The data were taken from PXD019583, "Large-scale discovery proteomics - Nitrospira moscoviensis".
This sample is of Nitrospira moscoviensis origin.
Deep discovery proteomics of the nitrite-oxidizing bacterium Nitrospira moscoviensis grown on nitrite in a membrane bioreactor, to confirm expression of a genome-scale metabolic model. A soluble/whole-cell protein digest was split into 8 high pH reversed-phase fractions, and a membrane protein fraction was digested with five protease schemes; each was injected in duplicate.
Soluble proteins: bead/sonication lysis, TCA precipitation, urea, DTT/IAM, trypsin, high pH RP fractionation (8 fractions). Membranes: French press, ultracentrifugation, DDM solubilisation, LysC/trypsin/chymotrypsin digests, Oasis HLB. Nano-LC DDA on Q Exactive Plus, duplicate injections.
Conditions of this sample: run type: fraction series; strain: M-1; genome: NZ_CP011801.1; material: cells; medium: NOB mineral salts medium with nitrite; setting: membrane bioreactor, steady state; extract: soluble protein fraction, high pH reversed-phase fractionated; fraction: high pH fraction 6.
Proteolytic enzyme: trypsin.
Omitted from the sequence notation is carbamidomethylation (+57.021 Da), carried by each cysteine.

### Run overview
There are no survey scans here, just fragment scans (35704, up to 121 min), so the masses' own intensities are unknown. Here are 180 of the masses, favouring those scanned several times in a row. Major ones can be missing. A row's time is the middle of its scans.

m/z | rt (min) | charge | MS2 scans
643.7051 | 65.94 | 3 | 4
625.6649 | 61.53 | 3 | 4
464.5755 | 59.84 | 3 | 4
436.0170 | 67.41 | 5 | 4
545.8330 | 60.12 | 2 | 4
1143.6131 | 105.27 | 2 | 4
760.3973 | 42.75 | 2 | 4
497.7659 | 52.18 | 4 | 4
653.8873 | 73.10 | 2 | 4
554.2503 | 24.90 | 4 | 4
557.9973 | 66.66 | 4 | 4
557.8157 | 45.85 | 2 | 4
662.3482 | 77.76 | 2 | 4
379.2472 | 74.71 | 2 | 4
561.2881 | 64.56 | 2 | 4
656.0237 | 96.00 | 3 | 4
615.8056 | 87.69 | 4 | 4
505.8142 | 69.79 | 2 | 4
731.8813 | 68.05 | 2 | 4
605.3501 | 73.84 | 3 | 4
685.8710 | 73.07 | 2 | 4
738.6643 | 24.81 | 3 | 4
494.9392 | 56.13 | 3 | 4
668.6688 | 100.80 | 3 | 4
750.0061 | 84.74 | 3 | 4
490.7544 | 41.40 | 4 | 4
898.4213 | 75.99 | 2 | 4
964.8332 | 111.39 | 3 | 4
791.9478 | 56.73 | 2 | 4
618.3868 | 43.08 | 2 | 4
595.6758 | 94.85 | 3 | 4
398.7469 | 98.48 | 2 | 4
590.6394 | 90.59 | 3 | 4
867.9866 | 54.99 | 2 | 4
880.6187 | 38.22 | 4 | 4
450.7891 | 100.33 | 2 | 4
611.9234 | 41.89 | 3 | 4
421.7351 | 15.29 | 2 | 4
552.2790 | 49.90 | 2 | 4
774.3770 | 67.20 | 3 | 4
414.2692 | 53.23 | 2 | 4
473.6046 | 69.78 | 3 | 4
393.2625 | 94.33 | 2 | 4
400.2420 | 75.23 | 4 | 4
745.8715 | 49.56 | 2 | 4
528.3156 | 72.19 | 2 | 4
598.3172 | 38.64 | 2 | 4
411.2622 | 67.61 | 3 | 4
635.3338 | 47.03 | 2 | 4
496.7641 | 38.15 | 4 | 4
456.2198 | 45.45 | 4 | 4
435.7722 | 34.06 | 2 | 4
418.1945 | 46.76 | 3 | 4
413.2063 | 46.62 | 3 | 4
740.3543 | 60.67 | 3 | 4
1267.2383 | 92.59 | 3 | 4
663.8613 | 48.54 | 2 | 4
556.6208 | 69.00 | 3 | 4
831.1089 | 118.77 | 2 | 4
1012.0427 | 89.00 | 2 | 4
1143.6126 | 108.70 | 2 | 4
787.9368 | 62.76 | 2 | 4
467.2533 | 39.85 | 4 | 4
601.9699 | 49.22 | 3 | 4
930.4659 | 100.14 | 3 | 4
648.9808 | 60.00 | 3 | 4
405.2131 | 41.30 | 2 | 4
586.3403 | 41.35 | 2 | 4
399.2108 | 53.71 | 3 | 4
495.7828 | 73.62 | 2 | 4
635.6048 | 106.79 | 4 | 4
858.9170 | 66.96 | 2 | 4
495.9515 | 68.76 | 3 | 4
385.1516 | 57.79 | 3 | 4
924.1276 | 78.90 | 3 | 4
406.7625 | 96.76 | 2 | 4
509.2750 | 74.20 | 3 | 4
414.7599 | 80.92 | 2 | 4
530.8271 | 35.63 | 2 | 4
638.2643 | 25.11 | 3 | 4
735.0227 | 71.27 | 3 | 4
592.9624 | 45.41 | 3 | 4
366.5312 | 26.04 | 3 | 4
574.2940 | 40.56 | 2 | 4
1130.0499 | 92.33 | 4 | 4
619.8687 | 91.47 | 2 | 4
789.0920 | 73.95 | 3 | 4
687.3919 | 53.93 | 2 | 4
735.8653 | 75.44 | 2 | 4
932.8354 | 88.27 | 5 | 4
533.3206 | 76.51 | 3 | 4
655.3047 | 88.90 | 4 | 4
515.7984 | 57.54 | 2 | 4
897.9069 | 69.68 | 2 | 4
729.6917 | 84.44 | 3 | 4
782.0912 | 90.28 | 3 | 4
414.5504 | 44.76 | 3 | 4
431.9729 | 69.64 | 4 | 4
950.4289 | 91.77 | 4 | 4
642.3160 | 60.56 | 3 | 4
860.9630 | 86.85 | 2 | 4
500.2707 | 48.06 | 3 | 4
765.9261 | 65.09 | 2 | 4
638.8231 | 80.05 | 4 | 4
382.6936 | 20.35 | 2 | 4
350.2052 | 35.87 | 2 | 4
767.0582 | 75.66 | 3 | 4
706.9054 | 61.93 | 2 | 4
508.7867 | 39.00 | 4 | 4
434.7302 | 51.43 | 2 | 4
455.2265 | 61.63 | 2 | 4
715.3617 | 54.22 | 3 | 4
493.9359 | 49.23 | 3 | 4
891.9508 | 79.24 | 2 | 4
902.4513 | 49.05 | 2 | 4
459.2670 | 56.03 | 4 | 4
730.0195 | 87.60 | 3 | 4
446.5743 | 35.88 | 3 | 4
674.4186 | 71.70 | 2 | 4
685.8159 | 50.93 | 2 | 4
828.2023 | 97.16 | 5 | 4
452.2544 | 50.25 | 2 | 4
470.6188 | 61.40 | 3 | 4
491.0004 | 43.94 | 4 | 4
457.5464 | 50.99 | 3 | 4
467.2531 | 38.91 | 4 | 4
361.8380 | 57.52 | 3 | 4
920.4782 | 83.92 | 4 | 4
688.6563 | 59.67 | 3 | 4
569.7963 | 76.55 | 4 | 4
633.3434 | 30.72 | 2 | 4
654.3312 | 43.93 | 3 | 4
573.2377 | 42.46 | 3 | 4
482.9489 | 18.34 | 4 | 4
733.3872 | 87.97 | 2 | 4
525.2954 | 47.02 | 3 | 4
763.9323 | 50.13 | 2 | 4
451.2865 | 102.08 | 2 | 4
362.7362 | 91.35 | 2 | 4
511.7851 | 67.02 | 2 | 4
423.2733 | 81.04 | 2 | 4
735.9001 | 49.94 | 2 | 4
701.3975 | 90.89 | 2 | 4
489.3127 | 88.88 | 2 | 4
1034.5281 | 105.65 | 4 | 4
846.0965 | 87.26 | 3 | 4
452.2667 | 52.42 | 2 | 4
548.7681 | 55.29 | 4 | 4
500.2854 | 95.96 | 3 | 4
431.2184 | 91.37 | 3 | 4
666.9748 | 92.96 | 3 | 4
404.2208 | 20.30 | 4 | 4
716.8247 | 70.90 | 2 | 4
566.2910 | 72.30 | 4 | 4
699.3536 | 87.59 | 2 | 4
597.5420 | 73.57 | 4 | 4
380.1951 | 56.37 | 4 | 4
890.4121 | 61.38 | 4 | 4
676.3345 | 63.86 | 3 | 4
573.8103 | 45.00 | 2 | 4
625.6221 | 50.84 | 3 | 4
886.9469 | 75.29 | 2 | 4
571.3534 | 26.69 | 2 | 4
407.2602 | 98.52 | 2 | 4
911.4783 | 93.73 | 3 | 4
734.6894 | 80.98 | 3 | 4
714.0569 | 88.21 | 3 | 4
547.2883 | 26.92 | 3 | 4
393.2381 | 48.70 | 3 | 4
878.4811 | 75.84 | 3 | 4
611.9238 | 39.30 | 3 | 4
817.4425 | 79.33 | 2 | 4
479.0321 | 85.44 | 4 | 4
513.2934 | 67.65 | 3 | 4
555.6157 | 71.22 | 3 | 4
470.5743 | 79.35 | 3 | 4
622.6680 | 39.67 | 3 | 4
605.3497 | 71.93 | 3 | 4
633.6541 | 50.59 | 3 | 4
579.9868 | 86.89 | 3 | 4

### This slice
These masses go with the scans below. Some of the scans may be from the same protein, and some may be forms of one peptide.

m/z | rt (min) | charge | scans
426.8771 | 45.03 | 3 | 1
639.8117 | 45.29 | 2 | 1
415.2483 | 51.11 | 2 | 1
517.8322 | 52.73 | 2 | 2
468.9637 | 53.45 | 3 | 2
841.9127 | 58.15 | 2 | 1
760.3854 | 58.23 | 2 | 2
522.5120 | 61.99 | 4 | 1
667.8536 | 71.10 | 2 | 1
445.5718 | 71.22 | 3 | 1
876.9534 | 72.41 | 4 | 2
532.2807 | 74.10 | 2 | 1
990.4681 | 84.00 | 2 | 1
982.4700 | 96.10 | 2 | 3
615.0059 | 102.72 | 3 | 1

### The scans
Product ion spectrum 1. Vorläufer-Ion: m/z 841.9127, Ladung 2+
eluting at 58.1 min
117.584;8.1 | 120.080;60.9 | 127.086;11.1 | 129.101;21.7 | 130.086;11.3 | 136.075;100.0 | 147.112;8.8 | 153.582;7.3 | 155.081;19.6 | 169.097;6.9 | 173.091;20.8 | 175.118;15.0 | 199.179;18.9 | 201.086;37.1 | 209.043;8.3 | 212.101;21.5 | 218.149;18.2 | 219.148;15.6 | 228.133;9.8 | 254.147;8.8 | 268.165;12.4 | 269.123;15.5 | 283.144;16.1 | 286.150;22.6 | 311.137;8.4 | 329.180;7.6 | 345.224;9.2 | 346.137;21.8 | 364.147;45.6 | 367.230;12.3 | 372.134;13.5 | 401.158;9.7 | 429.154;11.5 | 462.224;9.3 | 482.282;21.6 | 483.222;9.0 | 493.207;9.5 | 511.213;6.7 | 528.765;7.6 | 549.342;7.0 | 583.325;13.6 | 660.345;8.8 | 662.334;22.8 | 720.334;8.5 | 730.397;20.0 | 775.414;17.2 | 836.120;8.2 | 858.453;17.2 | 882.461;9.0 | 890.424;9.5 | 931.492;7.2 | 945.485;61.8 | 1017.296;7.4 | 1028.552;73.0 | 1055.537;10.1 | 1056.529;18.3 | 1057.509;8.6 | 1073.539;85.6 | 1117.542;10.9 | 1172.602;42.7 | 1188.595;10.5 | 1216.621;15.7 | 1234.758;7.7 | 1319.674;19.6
Annotated peaks: 175.118 (y1 +R) | 345.224 (y3 +GL) | 482.282 (y4 +H) | 583.325 (y5 +T) | 730.397 (y6 +F) | 858.453 (y7 +Q) | 945.485 (y8 +S) | 1073.539 (y9 +Q) | 1172.602 (y10 +V) | 1319.674 (y11 +F) | 660.345 (y11++) | 201.086 (b2 +EA) | 364.147 (b3 +Y) | 511.213 (b4 +F) | 1055.537 (y9-H2O) | 1056.529 (y9-NH3) | 528.765 (y9-NH3++) | 346.137 (b3-H2O) | 493.207 (b4-H2O) | 720.334 (b6-H2O) | 173.091 (a2) | 483.222 (a4) | 228.133 (internal VQ) | 283.144 (internal YF-CO) | 311.137 (internal YF) | 120.080 (imm(F)) | 136.075 (imm(Y))
What it could be:
1) EAYFVQSQFTHGLR (confidence 99%)

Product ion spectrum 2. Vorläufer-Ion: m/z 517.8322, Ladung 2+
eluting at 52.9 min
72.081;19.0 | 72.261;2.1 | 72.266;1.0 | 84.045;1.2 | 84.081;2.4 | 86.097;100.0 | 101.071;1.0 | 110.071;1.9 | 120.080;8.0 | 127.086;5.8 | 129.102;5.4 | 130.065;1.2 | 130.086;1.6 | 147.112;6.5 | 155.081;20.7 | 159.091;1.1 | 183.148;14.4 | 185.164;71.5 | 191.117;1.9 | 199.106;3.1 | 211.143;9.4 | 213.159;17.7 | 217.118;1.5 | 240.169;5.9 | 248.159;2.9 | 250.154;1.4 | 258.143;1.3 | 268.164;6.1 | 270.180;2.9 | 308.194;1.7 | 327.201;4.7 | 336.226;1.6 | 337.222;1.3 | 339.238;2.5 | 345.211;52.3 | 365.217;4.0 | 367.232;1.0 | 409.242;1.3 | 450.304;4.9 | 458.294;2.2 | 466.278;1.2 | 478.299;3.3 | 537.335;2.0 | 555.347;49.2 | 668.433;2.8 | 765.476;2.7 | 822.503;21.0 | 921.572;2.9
Annotated peaks: 147.112 (y1 +K) | 248.159 (y2 +T) | 345.211 (y3 +P) | 458.294 (y4 +L) | 555.347 (y5 +P) | 668.433 (y6 +I) | 765.476 (y7 +P) | 822.503 (y8 +G) | 921.572 (y9 +V) | 213.159 (b2 +IV) | 270.180 (b3 +G) | 367.232 (b4 +P) | 129.102 (y1-H2O) | 130.086 (y1-NH3) | 327.201 (y3-H2O) | 537.335 (y5-H2O) | 185.164 (a2) | 339.238 (a4) | 127.086 (internal GP-CO) | 155.081 (internal GP) | 183.148 (internal PI-CO) | 199.106 (internal PT) | 211.143 (internal PI) | 268.164 (internal GPI) | 308.194 (internal PIP) | 365.217 (internal GPIP) | 409.242 (internal PLPT) | 72.081 (imm(V)) | 84.081 (imm(K-NH3)) | 86.097 (imm(L/I))
What it could be:
1) IVGPIPLPTK (confidence 99%)

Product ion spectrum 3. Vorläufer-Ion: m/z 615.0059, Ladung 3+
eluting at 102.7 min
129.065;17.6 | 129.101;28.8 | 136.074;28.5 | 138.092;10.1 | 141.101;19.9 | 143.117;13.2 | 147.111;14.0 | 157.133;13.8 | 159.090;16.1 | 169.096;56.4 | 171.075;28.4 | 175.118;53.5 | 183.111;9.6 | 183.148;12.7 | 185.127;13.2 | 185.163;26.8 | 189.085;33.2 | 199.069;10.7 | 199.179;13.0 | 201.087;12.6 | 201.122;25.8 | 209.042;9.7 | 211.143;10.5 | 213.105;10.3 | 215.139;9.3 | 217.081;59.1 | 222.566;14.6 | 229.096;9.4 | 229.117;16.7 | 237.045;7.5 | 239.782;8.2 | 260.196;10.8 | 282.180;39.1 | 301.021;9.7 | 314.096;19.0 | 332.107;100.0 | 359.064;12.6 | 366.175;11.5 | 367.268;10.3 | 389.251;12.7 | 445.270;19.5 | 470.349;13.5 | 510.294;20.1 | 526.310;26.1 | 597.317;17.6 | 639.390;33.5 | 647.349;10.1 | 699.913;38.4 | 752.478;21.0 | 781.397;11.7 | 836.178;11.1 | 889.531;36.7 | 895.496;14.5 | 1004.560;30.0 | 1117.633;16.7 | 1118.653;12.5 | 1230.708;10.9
Annotated peaks: 175.118 (y1 +R) | 389.251 (y3 +TL) | 526.310 (y4 +H) | 639.390 (y5 +L) | 752.478 (y6 +I) | 889.531 (y7 +H) | 445.270 (y7++) | 1004.560 (y8 +D) | 1117.633 (y9 +I) | 1230.708 (y10 +L) | 699.913 (y12++ +PA) | 217.081 (b2 +TD) | 332.107 (b3 +D) | 199.069 (b2-H2O) | 314.096 (b3-H2O) | 189.085 (a2) | 141.101 (internal PA-CO) | 157.133 (internal AL-CO) | 169.096 (internal PA) | 183.148 (internal LP-CO) | 185.127 (internal AL) | 201.122 (internal DL-CO) | 211.143 (internal LP) | 215.139 (internal TL) | 229.117 (internal DL) | 282.180 (internal LPA) | 366.175 (internal IDH) | 510.294 (internal PALID) | 647.349 (internal PALIDH)
What it could be:
1) TDDLPALIDHILHTLR (confidence 99%)

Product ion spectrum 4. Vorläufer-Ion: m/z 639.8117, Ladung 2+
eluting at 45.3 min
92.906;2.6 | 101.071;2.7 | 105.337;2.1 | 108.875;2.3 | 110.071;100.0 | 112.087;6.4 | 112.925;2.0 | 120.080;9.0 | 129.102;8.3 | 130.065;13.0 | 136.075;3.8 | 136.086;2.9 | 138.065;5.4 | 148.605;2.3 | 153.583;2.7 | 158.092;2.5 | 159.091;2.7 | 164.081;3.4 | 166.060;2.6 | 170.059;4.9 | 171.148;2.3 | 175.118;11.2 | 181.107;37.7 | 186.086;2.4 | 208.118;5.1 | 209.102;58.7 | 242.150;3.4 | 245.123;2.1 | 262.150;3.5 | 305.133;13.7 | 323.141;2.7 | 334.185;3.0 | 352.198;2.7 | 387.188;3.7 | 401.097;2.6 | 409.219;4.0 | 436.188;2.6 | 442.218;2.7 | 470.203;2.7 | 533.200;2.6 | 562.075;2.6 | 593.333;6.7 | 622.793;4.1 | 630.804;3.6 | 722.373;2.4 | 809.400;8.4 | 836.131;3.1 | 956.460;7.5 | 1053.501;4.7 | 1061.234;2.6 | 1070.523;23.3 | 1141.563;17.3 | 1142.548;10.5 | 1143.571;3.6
Annotated peaks: 175.118 (y1 +R) | 262.150 (y2 +S) | 409.219 (y3 +F) | 593.333 (y5 +AI) | 722.373 (y6 +E) | 809.400 (y7 +S) | 956.460 (y8 +F) | 1070.523 (y9 +N) | 1141.563 (y10 +A) | 209.102 (b2 +HA) | 323.141 (b3 +N) | 470.203 (b4 +F) | 158.092 (y1-NH3) | 245.123 (y2-NH3) | 1053.501 (y9-NH3) | 305.133 (b3-H2O) | 181.107 (a2) | 442.218 (a4) | 630.804 (parent-H2O++) | 186.086 (internal AN) | 110.071 (imm(H)) | 112.087 (imm(R-NH3)) | 120.080 (imm(F))
What it could be:
1) HANFSEAIFSR (confidence 99%)

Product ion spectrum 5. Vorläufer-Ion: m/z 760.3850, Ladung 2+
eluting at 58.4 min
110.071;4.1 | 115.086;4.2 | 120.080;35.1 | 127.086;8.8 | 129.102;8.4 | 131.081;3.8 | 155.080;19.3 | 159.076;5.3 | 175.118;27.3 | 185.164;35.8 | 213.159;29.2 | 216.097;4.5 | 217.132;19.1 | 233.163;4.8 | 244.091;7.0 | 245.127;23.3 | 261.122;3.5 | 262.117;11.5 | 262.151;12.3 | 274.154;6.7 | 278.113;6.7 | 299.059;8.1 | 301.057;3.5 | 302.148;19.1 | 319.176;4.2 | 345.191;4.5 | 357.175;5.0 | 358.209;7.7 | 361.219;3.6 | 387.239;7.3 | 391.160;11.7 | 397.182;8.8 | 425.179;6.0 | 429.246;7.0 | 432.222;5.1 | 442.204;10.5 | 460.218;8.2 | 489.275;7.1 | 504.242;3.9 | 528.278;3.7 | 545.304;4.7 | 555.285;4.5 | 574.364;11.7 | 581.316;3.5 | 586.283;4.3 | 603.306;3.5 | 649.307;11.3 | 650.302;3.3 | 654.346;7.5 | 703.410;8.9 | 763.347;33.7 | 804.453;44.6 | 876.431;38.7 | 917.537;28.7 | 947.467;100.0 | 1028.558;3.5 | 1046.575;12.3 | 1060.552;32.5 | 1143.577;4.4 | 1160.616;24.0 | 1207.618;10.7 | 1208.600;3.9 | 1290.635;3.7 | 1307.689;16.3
Annotated peaks: 175.118 (y1 +R) | 262.151 (y2 +S) | 361.219 (y3 +V) | 489.275 (y5 +GA) | 649.307 (y6 +C) | 763.347 (y7 +N) | 876.431 (y8 +I) | 947.467 (y9 +A) | 1060.552 (y10 +I) | 1207.618 (y11 +F) | 159.076 (b2 +SA) | 216.097 (b3 +G) | 460.218 (b5 +PF) | 245.127 (y2-NH3) | 442.204 (b5-H2O) | 555.285 (b6-H2O) | 131.081 (a2) | 432.222 (a5) | 127.086 (internal GP-CO) | 155.080 (internal GP) | 302.148 (internal GPF) | 358.209 (internal PFI) | 429.246 (internal PFIA) | 120.080 (imm(F))
What it could be:
1) SAGPFIAINCGAVSR (confidence 99%)

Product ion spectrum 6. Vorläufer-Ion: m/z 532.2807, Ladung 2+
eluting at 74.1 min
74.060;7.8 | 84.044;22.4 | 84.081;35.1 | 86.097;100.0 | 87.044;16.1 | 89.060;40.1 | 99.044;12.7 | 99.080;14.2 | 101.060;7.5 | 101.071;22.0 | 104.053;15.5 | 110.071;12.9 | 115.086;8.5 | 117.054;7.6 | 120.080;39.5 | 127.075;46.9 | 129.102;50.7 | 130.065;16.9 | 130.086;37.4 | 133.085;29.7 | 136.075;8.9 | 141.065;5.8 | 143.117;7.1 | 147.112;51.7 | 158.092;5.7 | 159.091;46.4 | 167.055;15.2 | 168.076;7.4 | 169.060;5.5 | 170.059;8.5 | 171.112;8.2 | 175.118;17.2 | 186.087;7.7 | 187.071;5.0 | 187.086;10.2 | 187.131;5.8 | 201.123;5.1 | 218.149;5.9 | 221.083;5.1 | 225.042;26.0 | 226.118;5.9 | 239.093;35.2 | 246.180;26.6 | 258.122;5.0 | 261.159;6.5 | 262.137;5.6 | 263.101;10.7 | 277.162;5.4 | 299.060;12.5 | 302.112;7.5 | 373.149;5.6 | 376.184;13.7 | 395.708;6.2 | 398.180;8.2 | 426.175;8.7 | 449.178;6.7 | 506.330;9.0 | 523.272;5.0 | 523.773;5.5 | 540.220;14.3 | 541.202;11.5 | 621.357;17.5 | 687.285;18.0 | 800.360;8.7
Annotated peaks: 147.112 (y1 +K) | 246.180 (y2 +V) | 506.330 (y4 +FL) | 621.357 (y5 +D) | 186.087 (b2 +QG) | 129.102 (y1-H2O) | 130.086 (y1-NH3) | 395.708 (y6-NH3++) | 168.076 (b2-H2O) | 169.060 (b2-NH3) | 426.175 (b4-NH3) | 540.220 (b5-H2O) | 541.202 (b5-NH3) | 687.285 (b6-H2O) | 101.071 (a1) | 158.092 (a2) | 523.272 (parent-H2O++) | 258.122 (internal AW) | 261.159 (internal FL) | 263.101 (internal DF) | 302.112 (internal WD) | 373.149 (internal AWD) | 376.184 (internal DFL) | 449.178 (internal WDF) | 84.044 (imm(Q-NH3)) | 84.081 (imm(K-NH3)) | 86.097 (imm(L/I)) | 120.080 (imm(F)) | 159.091 (imm(W)) | 523.773 (parent-H2O++ M+1)
What it could be:
1) QGAWDFLVK (confidence 99%)

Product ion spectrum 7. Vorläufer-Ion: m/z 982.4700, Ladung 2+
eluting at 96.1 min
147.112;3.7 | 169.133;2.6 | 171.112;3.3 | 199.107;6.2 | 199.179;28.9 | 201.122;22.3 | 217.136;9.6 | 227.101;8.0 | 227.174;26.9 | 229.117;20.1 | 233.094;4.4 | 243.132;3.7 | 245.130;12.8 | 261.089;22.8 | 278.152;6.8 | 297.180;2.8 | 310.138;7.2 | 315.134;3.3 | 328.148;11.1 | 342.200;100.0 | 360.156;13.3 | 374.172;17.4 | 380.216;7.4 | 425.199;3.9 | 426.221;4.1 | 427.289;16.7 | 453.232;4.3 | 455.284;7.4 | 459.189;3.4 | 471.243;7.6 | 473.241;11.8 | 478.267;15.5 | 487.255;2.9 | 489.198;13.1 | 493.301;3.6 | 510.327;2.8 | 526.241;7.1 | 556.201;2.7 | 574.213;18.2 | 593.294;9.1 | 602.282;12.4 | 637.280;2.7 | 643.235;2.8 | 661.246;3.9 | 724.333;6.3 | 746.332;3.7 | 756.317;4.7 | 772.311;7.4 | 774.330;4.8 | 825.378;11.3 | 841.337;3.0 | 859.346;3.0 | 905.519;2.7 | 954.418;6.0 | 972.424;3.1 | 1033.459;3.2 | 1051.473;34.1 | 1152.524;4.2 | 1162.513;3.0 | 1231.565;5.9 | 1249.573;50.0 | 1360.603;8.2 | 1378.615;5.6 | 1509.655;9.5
Annotated peaks: 147.112 (y1 +K) | 278.152 (y2 +M) | 478.267 (y4 +SL) | 593.294 (y5 +D) | 724.333 (y6 +M) | 825.378 (y7 +T) | 954.418 (y8 +E) | 1051.473 (y9 +P) | 526.241 (y9++) | 1152.524 (y10 +T) | 1249.573 (y11 +P) | 1378.615 (y12 +E) | 1509.655 (y13 +M) | 227.174 (b2 +LL) | 342.200 (b3 +D) | 455.284 (b4 +I) | 1033.459 (y9-H2O) | 1231.565 (y11-H2O) | 1360.603 (y12-H2O) | 746.332 (y13-H2O++) | 199.179 (a2) | 427.289 (a4) | 171.112 (internal PT-CO) | 199.107 (internal PT) | 201.122 (internal SL) | 217.136 (internal IM-CO) | 227.101 (internal EP) | 229.117 (internal LD) | 233.094 (internal TM) | 245.130 (internal IM) | 261.089 (internal ME) | 310.138 (internal EPT-H2O) | 328.148 (internal EPT) | 360.156 (internal DIM) | 374.172 (internal IME) | 425.199 (internal EPTP) | 459.189 (internal MEPT) | 473.241 (internal LDIM) | 489.198 (internal DIME) | 574.213 (internal PETMD) | 661.246 (internal PETMDS)
What it could be:
1) LLDIMEPTPETMDSLMK (confidence 99%)

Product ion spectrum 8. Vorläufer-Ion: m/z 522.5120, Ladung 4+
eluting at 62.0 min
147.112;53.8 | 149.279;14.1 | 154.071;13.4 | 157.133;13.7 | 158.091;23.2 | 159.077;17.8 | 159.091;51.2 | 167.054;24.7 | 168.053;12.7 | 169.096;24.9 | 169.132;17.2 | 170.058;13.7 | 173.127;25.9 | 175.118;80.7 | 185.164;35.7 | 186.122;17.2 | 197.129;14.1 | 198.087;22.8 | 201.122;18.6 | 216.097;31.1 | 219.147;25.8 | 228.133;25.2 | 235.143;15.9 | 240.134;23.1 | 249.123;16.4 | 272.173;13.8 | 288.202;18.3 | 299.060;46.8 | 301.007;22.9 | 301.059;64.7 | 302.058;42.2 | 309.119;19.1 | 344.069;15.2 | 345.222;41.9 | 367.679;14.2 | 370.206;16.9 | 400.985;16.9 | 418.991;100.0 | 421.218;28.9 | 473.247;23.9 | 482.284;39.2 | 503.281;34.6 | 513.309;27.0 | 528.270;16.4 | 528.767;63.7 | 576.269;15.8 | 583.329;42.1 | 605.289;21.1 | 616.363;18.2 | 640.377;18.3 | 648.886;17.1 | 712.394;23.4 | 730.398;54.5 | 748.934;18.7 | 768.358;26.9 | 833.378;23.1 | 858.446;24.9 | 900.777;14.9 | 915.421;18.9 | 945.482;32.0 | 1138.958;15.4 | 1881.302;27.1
Relative to scan 1, this peptide measures about 404.21 Da heavier. The peaks in common include that scan's y1, y3, y4, y5, y6, y7 and y8. Shifted by that mass: scan 1's b2 to 605.289 (b5 here), b3 to 768.358 (b6 here), b4 to 915.421 (b7 here).
Annotated peaks: 175.118 (y1 +R) | 288.202 (y2 +L) | 345.222 (y3 +G) | 482.284 (y4 +H) | 583.329 (y5 +T) | 730.398 (y6 +F) | 858.446 (y7 +Q) | 945.482 (y8 +S) | 473.247 (y8++) | 605.289 (b5) | 768.358 (b6 +Y) | 915.421 (b7 +F) | 158.091 (y1-NH3) | 712.394 (y6-H2O) | 421.218 (y7-NH3++) | 528.270 (y9-H2O++) | 528.767 (y9-NH3++) | 249.123 (a2)
What it could be:
1) FEKEAYFVQSQFTHGLR (confidence 99%)

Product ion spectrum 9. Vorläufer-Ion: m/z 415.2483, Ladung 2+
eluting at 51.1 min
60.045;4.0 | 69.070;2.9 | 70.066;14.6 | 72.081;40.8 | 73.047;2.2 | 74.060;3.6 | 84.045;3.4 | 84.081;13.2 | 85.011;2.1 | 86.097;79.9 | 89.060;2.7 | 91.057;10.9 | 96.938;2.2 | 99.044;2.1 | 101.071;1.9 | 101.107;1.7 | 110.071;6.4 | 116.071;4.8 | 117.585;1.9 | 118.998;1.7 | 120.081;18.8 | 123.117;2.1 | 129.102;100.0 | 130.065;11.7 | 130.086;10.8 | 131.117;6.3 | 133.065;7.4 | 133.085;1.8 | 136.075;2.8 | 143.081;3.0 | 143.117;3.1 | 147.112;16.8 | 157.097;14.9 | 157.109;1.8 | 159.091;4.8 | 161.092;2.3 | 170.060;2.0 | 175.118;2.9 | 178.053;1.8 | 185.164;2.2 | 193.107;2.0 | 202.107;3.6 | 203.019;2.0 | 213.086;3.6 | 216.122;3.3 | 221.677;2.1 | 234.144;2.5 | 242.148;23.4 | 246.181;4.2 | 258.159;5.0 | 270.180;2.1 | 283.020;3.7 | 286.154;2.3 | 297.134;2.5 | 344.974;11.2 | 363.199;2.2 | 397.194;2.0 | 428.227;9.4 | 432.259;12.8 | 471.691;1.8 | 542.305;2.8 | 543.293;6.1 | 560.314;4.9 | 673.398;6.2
Annotated peaks: 147.112 (y1 +K) | 246.181 (y2 +V) | 432.259 (y3 +W) | 560.314 (y4 +Q) | 673.398 (y5 +L) | 157.097 (b2 +GV) | 270.180 (b3 +L) | 130.086 (y1-NH3) | 542.305 (y4-H2O) | 543.293 (y4-NH3) | 129.102 (a2) | 242.148 (internal LQ) | 258.159 (internal WV-CO) | 286.154 (internal WV) | 428.227 (internal LQW) | 72.081 (imm(V)) | 84.045 (imm(Q-NH3)) | 84.081 (imm(K-NH3)) | 86.097 (imm(L/I)) | 101.071 (imm(Q)) | 101.107 (imm(K)) | 159.091 (imm(W))
What it could be:
1) GVLQWVK (confidence 99%)

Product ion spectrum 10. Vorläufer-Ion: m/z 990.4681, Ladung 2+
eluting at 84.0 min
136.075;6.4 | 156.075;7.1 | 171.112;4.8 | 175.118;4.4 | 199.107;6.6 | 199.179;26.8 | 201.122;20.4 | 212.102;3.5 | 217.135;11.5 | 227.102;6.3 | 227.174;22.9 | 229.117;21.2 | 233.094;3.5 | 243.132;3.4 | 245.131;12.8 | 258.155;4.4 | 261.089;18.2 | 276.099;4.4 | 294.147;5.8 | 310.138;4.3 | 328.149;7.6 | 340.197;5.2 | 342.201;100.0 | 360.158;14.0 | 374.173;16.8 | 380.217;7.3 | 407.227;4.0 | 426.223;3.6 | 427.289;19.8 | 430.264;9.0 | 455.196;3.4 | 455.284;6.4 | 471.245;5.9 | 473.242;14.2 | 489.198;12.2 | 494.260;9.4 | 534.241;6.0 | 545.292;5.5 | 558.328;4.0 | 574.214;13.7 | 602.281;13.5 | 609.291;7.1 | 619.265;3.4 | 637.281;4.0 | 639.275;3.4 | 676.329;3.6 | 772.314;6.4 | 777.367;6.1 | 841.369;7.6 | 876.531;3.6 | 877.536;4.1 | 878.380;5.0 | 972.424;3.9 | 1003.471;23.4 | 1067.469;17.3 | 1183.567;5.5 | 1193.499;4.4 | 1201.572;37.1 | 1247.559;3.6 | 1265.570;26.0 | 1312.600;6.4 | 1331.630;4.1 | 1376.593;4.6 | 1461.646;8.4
Compared with scan 7, the neutral mass is about 16.00 Da heavier. Shared peaks include scan 7's b2, b3 and b4. Moved by the same mass: scan 7's y2 to 294.147, y4 to 494.260, y5 to 609.291, y7 to 841.369, y9 to 1067.469.
Annotated peaks: 294.147 (y2 +M[Oxidation]K) | 407.227 (y3 +L) | 494.260 (y4 +S) | 609.291 (y5 +D) | 841.369 (y7 +TM) | 1067.469 (y9 +PE) | 534.241 (y9++) | 1265.570 (y11 +PT) | 227.174 (b2 +LL) | 342.201 (b3 +D) | 455.284 (b4 +I) | 430.264 (y4-CH4SO) | 545.292 (y5-CH4SO) | 676.329 (y6-CH4SO) | 1003.471 (y9-CH4SO) | 1201.572 (y11-CH4SO) | 1247.559 (y11-H2O) | 1376.593 (y12-H2O) | 1461.646 (y13-CH4SO) | 199.179 (a2) | 427.289 (a4) | 310.138 (internal EPT-H2O) | 328.149 (internal EPT) | 360.158 (internal DIM) | 374.173 (internal IME) | 473.242 (internal LDIM) | 489.198 (internal DIME) | 574.214 (internal PETMD)
What it could be:
1) LLDIMEPTPETMDSLM[Oxidation]K (confidence 99%)

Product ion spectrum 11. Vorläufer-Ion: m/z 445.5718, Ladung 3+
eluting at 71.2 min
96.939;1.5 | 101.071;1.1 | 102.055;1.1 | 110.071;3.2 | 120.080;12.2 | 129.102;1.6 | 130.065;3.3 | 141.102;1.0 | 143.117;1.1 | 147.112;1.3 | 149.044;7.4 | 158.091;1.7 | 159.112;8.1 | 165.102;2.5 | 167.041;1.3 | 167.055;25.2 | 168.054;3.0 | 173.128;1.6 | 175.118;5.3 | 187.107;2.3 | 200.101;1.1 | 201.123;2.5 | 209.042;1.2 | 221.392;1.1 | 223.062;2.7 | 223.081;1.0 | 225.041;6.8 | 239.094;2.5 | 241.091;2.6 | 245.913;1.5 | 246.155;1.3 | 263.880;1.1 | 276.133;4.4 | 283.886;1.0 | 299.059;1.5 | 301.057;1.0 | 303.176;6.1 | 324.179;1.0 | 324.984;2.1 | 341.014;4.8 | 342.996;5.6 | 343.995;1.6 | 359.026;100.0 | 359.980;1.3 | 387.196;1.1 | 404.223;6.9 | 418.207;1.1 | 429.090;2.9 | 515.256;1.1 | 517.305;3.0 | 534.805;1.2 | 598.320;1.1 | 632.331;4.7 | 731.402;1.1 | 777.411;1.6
Annotated peaks: 175.118 (y1 +R) | 246.155 (y2 +A) | 303.176 (y3 +G) | 404.223 (y4 +T) | 517.305 (y5 +L) | 632.331 (y6 +D) | 731.402 (y7 +V) | 187.107 (b2 +SV) | 158.091 (y1-NH3) | 387.196 (y4-NH3) | 515.256 (b5-H2O) | 159.112 (a2) | 418.207 (internal FQAA) | 101.071 (imm(Q)) | 120.080 (imm(F))
What it could be:
1) SVFQAAVDLTGAR (confidence 99%)

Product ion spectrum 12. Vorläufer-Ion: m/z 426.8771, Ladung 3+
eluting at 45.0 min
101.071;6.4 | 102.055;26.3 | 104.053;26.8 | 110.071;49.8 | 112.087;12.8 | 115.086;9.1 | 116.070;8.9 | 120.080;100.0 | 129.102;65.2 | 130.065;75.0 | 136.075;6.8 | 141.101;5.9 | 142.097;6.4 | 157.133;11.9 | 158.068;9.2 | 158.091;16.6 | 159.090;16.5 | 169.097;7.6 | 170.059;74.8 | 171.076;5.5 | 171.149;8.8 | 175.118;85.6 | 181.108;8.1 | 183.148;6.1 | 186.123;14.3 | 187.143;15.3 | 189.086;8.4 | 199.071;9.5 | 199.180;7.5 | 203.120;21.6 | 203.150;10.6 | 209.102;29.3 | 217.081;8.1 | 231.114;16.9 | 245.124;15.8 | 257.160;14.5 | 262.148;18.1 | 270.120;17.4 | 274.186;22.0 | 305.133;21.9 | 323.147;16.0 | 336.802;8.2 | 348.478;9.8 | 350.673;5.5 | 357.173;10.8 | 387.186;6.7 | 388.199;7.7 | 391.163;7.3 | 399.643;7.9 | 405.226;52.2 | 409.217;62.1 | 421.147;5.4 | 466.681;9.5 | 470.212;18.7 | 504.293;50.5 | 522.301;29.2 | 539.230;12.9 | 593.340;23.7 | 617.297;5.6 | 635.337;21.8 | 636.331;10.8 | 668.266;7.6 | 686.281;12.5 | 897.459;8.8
Same neutral mass as scan 4, at another charge and at about the same time. Shared peaks include that scan's b2, b3, b4, y1, y2, y3 and y5.
Annotated peaks: 175.118 (y1 +R) | 262.148 (y2 +S) | 409.217 (y3 +F) | 522.301 (y4 +I) | 593.340 (y5 +A) | 209.102 (b2 +HA) | 323.147 (b3 +N) | 470.212 (b4 +F) | 686.281 (b6 +SE) | 158.091 (y1-NH3) | 245.124 (y2-NH3) | 504.293 (y4-H2O) | 305.133 (b3-H2O) | 539.230 (b5-H2O) | 270.120 (b5-H2O++) | 181.108 (a2) | 189.086 (internal SE-CO) | 199.071 (internal SE-H2O) | 217.081 (internal SE) | 102.055 (imm(E)) | 110.071 (imm(H)) | 112.087 (imm(R-NH3)) | 120.080 (imm(F))
What it could be:
1) HANFSEAIFSR (confidence 99%)

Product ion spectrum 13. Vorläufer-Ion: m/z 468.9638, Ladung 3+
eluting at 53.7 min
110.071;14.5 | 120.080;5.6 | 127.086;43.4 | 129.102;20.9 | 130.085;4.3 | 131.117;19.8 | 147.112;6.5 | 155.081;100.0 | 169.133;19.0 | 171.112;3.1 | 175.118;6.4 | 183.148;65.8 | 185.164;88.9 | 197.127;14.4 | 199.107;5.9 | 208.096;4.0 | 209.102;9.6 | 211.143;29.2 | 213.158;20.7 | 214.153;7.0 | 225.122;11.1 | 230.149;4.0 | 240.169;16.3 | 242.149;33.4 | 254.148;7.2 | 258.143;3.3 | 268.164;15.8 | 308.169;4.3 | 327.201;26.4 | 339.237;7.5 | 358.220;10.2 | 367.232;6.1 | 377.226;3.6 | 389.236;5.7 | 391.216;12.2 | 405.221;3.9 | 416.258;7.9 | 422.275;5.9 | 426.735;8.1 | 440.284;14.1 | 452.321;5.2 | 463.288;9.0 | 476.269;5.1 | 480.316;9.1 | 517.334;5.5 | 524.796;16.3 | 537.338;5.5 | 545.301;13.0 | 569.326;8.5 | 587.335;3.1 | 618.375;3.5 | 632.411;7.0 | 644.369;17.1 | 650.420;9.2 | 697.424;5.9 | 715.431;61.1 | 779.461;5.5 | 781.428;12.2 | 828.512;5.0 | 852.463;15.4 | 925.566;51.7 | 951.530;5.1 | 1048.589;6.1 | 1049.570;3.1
Relative to scan 2, this peptide measures about 370.22 Da heavier. Shared peaks include scan 2's b2, b4 and y1. Moved by the same mass: scan 2's y2 to 618.375 (y5 here), y3 to 715.431 (y6 here), y4 to 828.512 (y7 here), y5 to 925.566 (y8 here).
Annotated peaks: 147.112 (y1 +K) | 389.236 (y3 +IE) | 517.334 (y4 +K) | 618.375 (y5 +T) | 715.431 (y6 +P) | 358.220 (y6++) | 828.512 (y7 +L) | 925.566 (y8 +P) | 463.288 (y8++) | 213.158 (b2 +IV) | 367.232 (b4 +GP) | 480.316 (b5 +I) | 129.102 (y1-H2O) | 130.085 (y1-NH3) | 258.143 (y2-H2O) | 697.424 (y6-H2O) | 185.164 (a2) | 339.237 (a4) | 452.321 (a5) | 254.148 (internal VGP) | 268.164 (internal GPI) | 327.201 (internal PTK) | 440.284 (internal LPTK) | 537.338 (internal PLPTK) | 569.326 (internal PTKIE) | 650.420 (internal PLPTKI)
What it could be:
1) IVGPIPLPTKIEK (confidence 99%)

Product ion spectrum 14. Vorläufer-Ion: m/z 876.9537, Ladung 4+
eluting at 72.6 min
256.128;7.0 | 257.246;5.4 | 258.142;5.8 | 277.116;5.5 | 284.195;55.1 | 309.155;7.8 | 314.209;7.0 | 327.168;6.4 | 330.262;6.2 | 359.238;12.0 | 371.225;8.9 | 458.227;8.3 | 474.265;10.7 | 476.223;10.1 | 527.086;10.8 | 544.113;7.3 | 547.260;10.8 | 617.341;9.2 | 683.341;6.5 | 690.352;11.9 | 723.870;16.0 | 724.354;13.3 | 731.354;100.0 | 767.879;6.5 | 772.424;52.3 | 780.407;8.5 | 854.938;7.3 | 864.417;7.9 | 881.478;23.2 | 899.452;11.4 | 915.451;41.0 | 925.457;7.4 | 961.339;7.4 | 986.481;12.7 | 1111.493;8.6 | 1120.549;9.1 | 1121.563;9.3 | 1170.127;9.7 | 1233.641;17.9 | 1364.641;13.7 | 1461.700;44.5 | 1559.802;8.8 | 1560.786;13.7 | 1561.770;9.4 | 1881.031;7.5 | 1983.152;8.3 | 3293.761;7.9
Annotated peaks: 359.238 (y3 +LAR) | 474.265 (y4 +D) | 915.451 (y8) | 458.227 (y8++) | 986.481 (y9 +A) | 1364.641 (y13) | 1461.700 (y14 +P) | 731.354 (y14++) | 284.195 (b3 +AVL) | 256.128 (internal PGT) | 476.223 (internal PPSGH) | 547.260 (internal PPSGHA)
What it could be:
1) AVLLSPGTAPLTKDDIEHALPPSGHAPQTDDLAR via the M+1 peak (confidence 60%)

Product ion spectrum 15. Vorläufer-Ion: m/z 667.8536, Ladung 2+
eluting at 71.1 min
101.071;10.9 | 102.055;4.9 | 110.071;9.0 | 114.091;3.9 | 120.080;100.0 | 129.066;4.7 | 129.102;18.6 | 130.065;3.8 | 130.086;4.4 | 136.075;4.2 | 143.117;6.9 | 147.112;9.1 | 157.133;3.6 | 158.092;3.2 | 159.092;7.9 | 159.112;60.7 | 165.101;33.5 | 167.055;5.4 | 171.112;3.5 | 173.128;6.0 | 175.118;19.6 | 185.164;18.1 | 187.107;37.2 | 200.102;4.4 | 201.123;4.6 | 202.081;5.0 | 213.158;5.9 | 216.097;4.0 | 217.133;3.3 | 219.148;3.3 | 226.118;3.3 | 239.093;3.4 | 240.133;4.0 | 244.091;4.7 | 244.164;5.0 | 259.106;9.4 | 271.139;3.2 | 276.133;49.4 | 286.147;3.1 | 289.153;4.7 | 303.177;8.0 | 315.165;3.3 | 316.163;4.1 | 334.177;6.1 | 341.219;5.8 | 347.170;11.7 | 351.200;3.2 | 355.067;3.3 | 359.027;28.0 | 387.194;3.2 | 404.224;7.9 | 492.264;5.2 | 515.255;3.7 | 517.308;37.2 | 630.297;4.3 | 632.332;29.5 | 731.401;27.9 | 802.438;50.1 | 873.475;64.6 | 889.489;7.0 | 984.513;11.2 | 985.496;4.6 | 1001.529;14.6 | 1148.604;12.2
The same neutral mass as scan 11, in a different charge state and at about the same time. The peaks in common include scan 11's b2, y1, y3, y4, y5, y6 and y7.
Annotated peaks: 175.118 (y1 +R) | 303.177 (y3 +GA) | 404.224 (y4 +T) | 517.308 (y5 +L) | 632.332 (y6 +D) | 731.401 (y7 +V) | 802.438 (y8 +A) | 873.475 (y9 +A) | 1001.529 (y10 +Q) | 1148.604 (y11 +F) | 187.107 (b2 +SV) | 334.177 (b3 +F) | 158.092 (y1-NH3) | 286.147 (y3-NH3) | 387.194 (y4-NH3) | 984.513 (y10-NH3) | 492.264 (y10-H2O++) | 316.163 (b3-H2O) | 515.255 (b5-H2O) | 159.112 (a2) | 129.066 (internal GA) | 143.117 (internal AV-CO) | 171.112 (internal AV) | 200.102 (internal QA) | 271.139 (internal QAA) | 276.133 (internal FQ) | 347.170 (internal FQA) | 101.071 (imm(Q)) | 120.080 (imm(F))
What it could be:
1) SVFQAAVDLTGAR (confidence 99%)

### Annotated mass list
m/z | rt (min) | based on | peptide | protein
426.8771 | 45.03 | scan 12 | HANFSEAIFSR | Pentapeptide repeat-containing protein (A0A0K2G9W8)
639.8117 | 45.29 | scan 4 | HANFSEAIFSR | Pentapeptide repeat-containing protein (A0A0K2G9W8)
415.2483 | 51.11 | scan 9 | GVLQWVK | zraR
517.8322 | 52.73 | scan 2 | IVGPIPLPTK | rpsJ
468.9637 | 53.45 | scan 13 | IVGPIPLPTKIEK | rpsJ
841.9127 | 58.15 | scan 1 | EAYFVQSQFTHGLR | Pentapeptide repeat-containing protein (A0A0K2G9W8)
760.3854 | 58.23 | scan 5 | SAGPFIAINCGAVSR | zraR
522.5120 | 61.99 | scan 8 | FEKEAYFVQSQFTHGLR | Pentapeptide repeat-containing protein (A0A0K2G9W8)
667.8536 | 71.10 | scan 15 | SVFQAAVDLTGAR | Pentapeptide repeat-containing protein (A0A0K2G9W8)
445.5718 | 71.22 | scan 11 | SVFQAAVDLTGAR | Pentapeptide repeat-containing protein (A0A0K2G9W8)
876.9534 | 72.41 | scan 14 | AVLLSPGTAPLTKDDIEHALPPSGHAPQTDDLAR via the M+1 peak (uncertain) | zraR, if the peptide is right
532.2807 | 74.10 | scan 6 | QGAWDFLVK | zraR
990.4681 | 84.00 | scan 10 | LLDIMEPTPETMDSLM[Oxidation]K | rpsJ
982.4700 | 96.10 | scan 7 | LLDIMEPTPETMDSLMK | rpsJ
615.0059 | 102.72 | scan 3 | TDDLPALIDHILHTLR | zraR

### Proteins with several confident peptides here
- Scans 1, 4, 8, 11, 12 and 15: 4 peptides of Pentapeptide repeat-containing protein (NITMOv2_1338, A0A0K2G9W8). These scans cover residues 165-194 and 258-268 of its 359 residues.
- Scans 2, 7, 10 and 13: 3 peptides of Small ribosomal subunit protein uS10 (rpsJ, A0A0K2G9K4). These scans cover residues 37-49 and 74-90 of its 103 residues.
- Scans 3, 5, 6 and 9: 4 peptides of Transcriptional regulatory protein ZraR (zraR, A0A0K2GBJ1). These scans cover residues 61-67, 93-101, 189-203 and 316-331 of its 445 residues. Scan 14 may belong here too.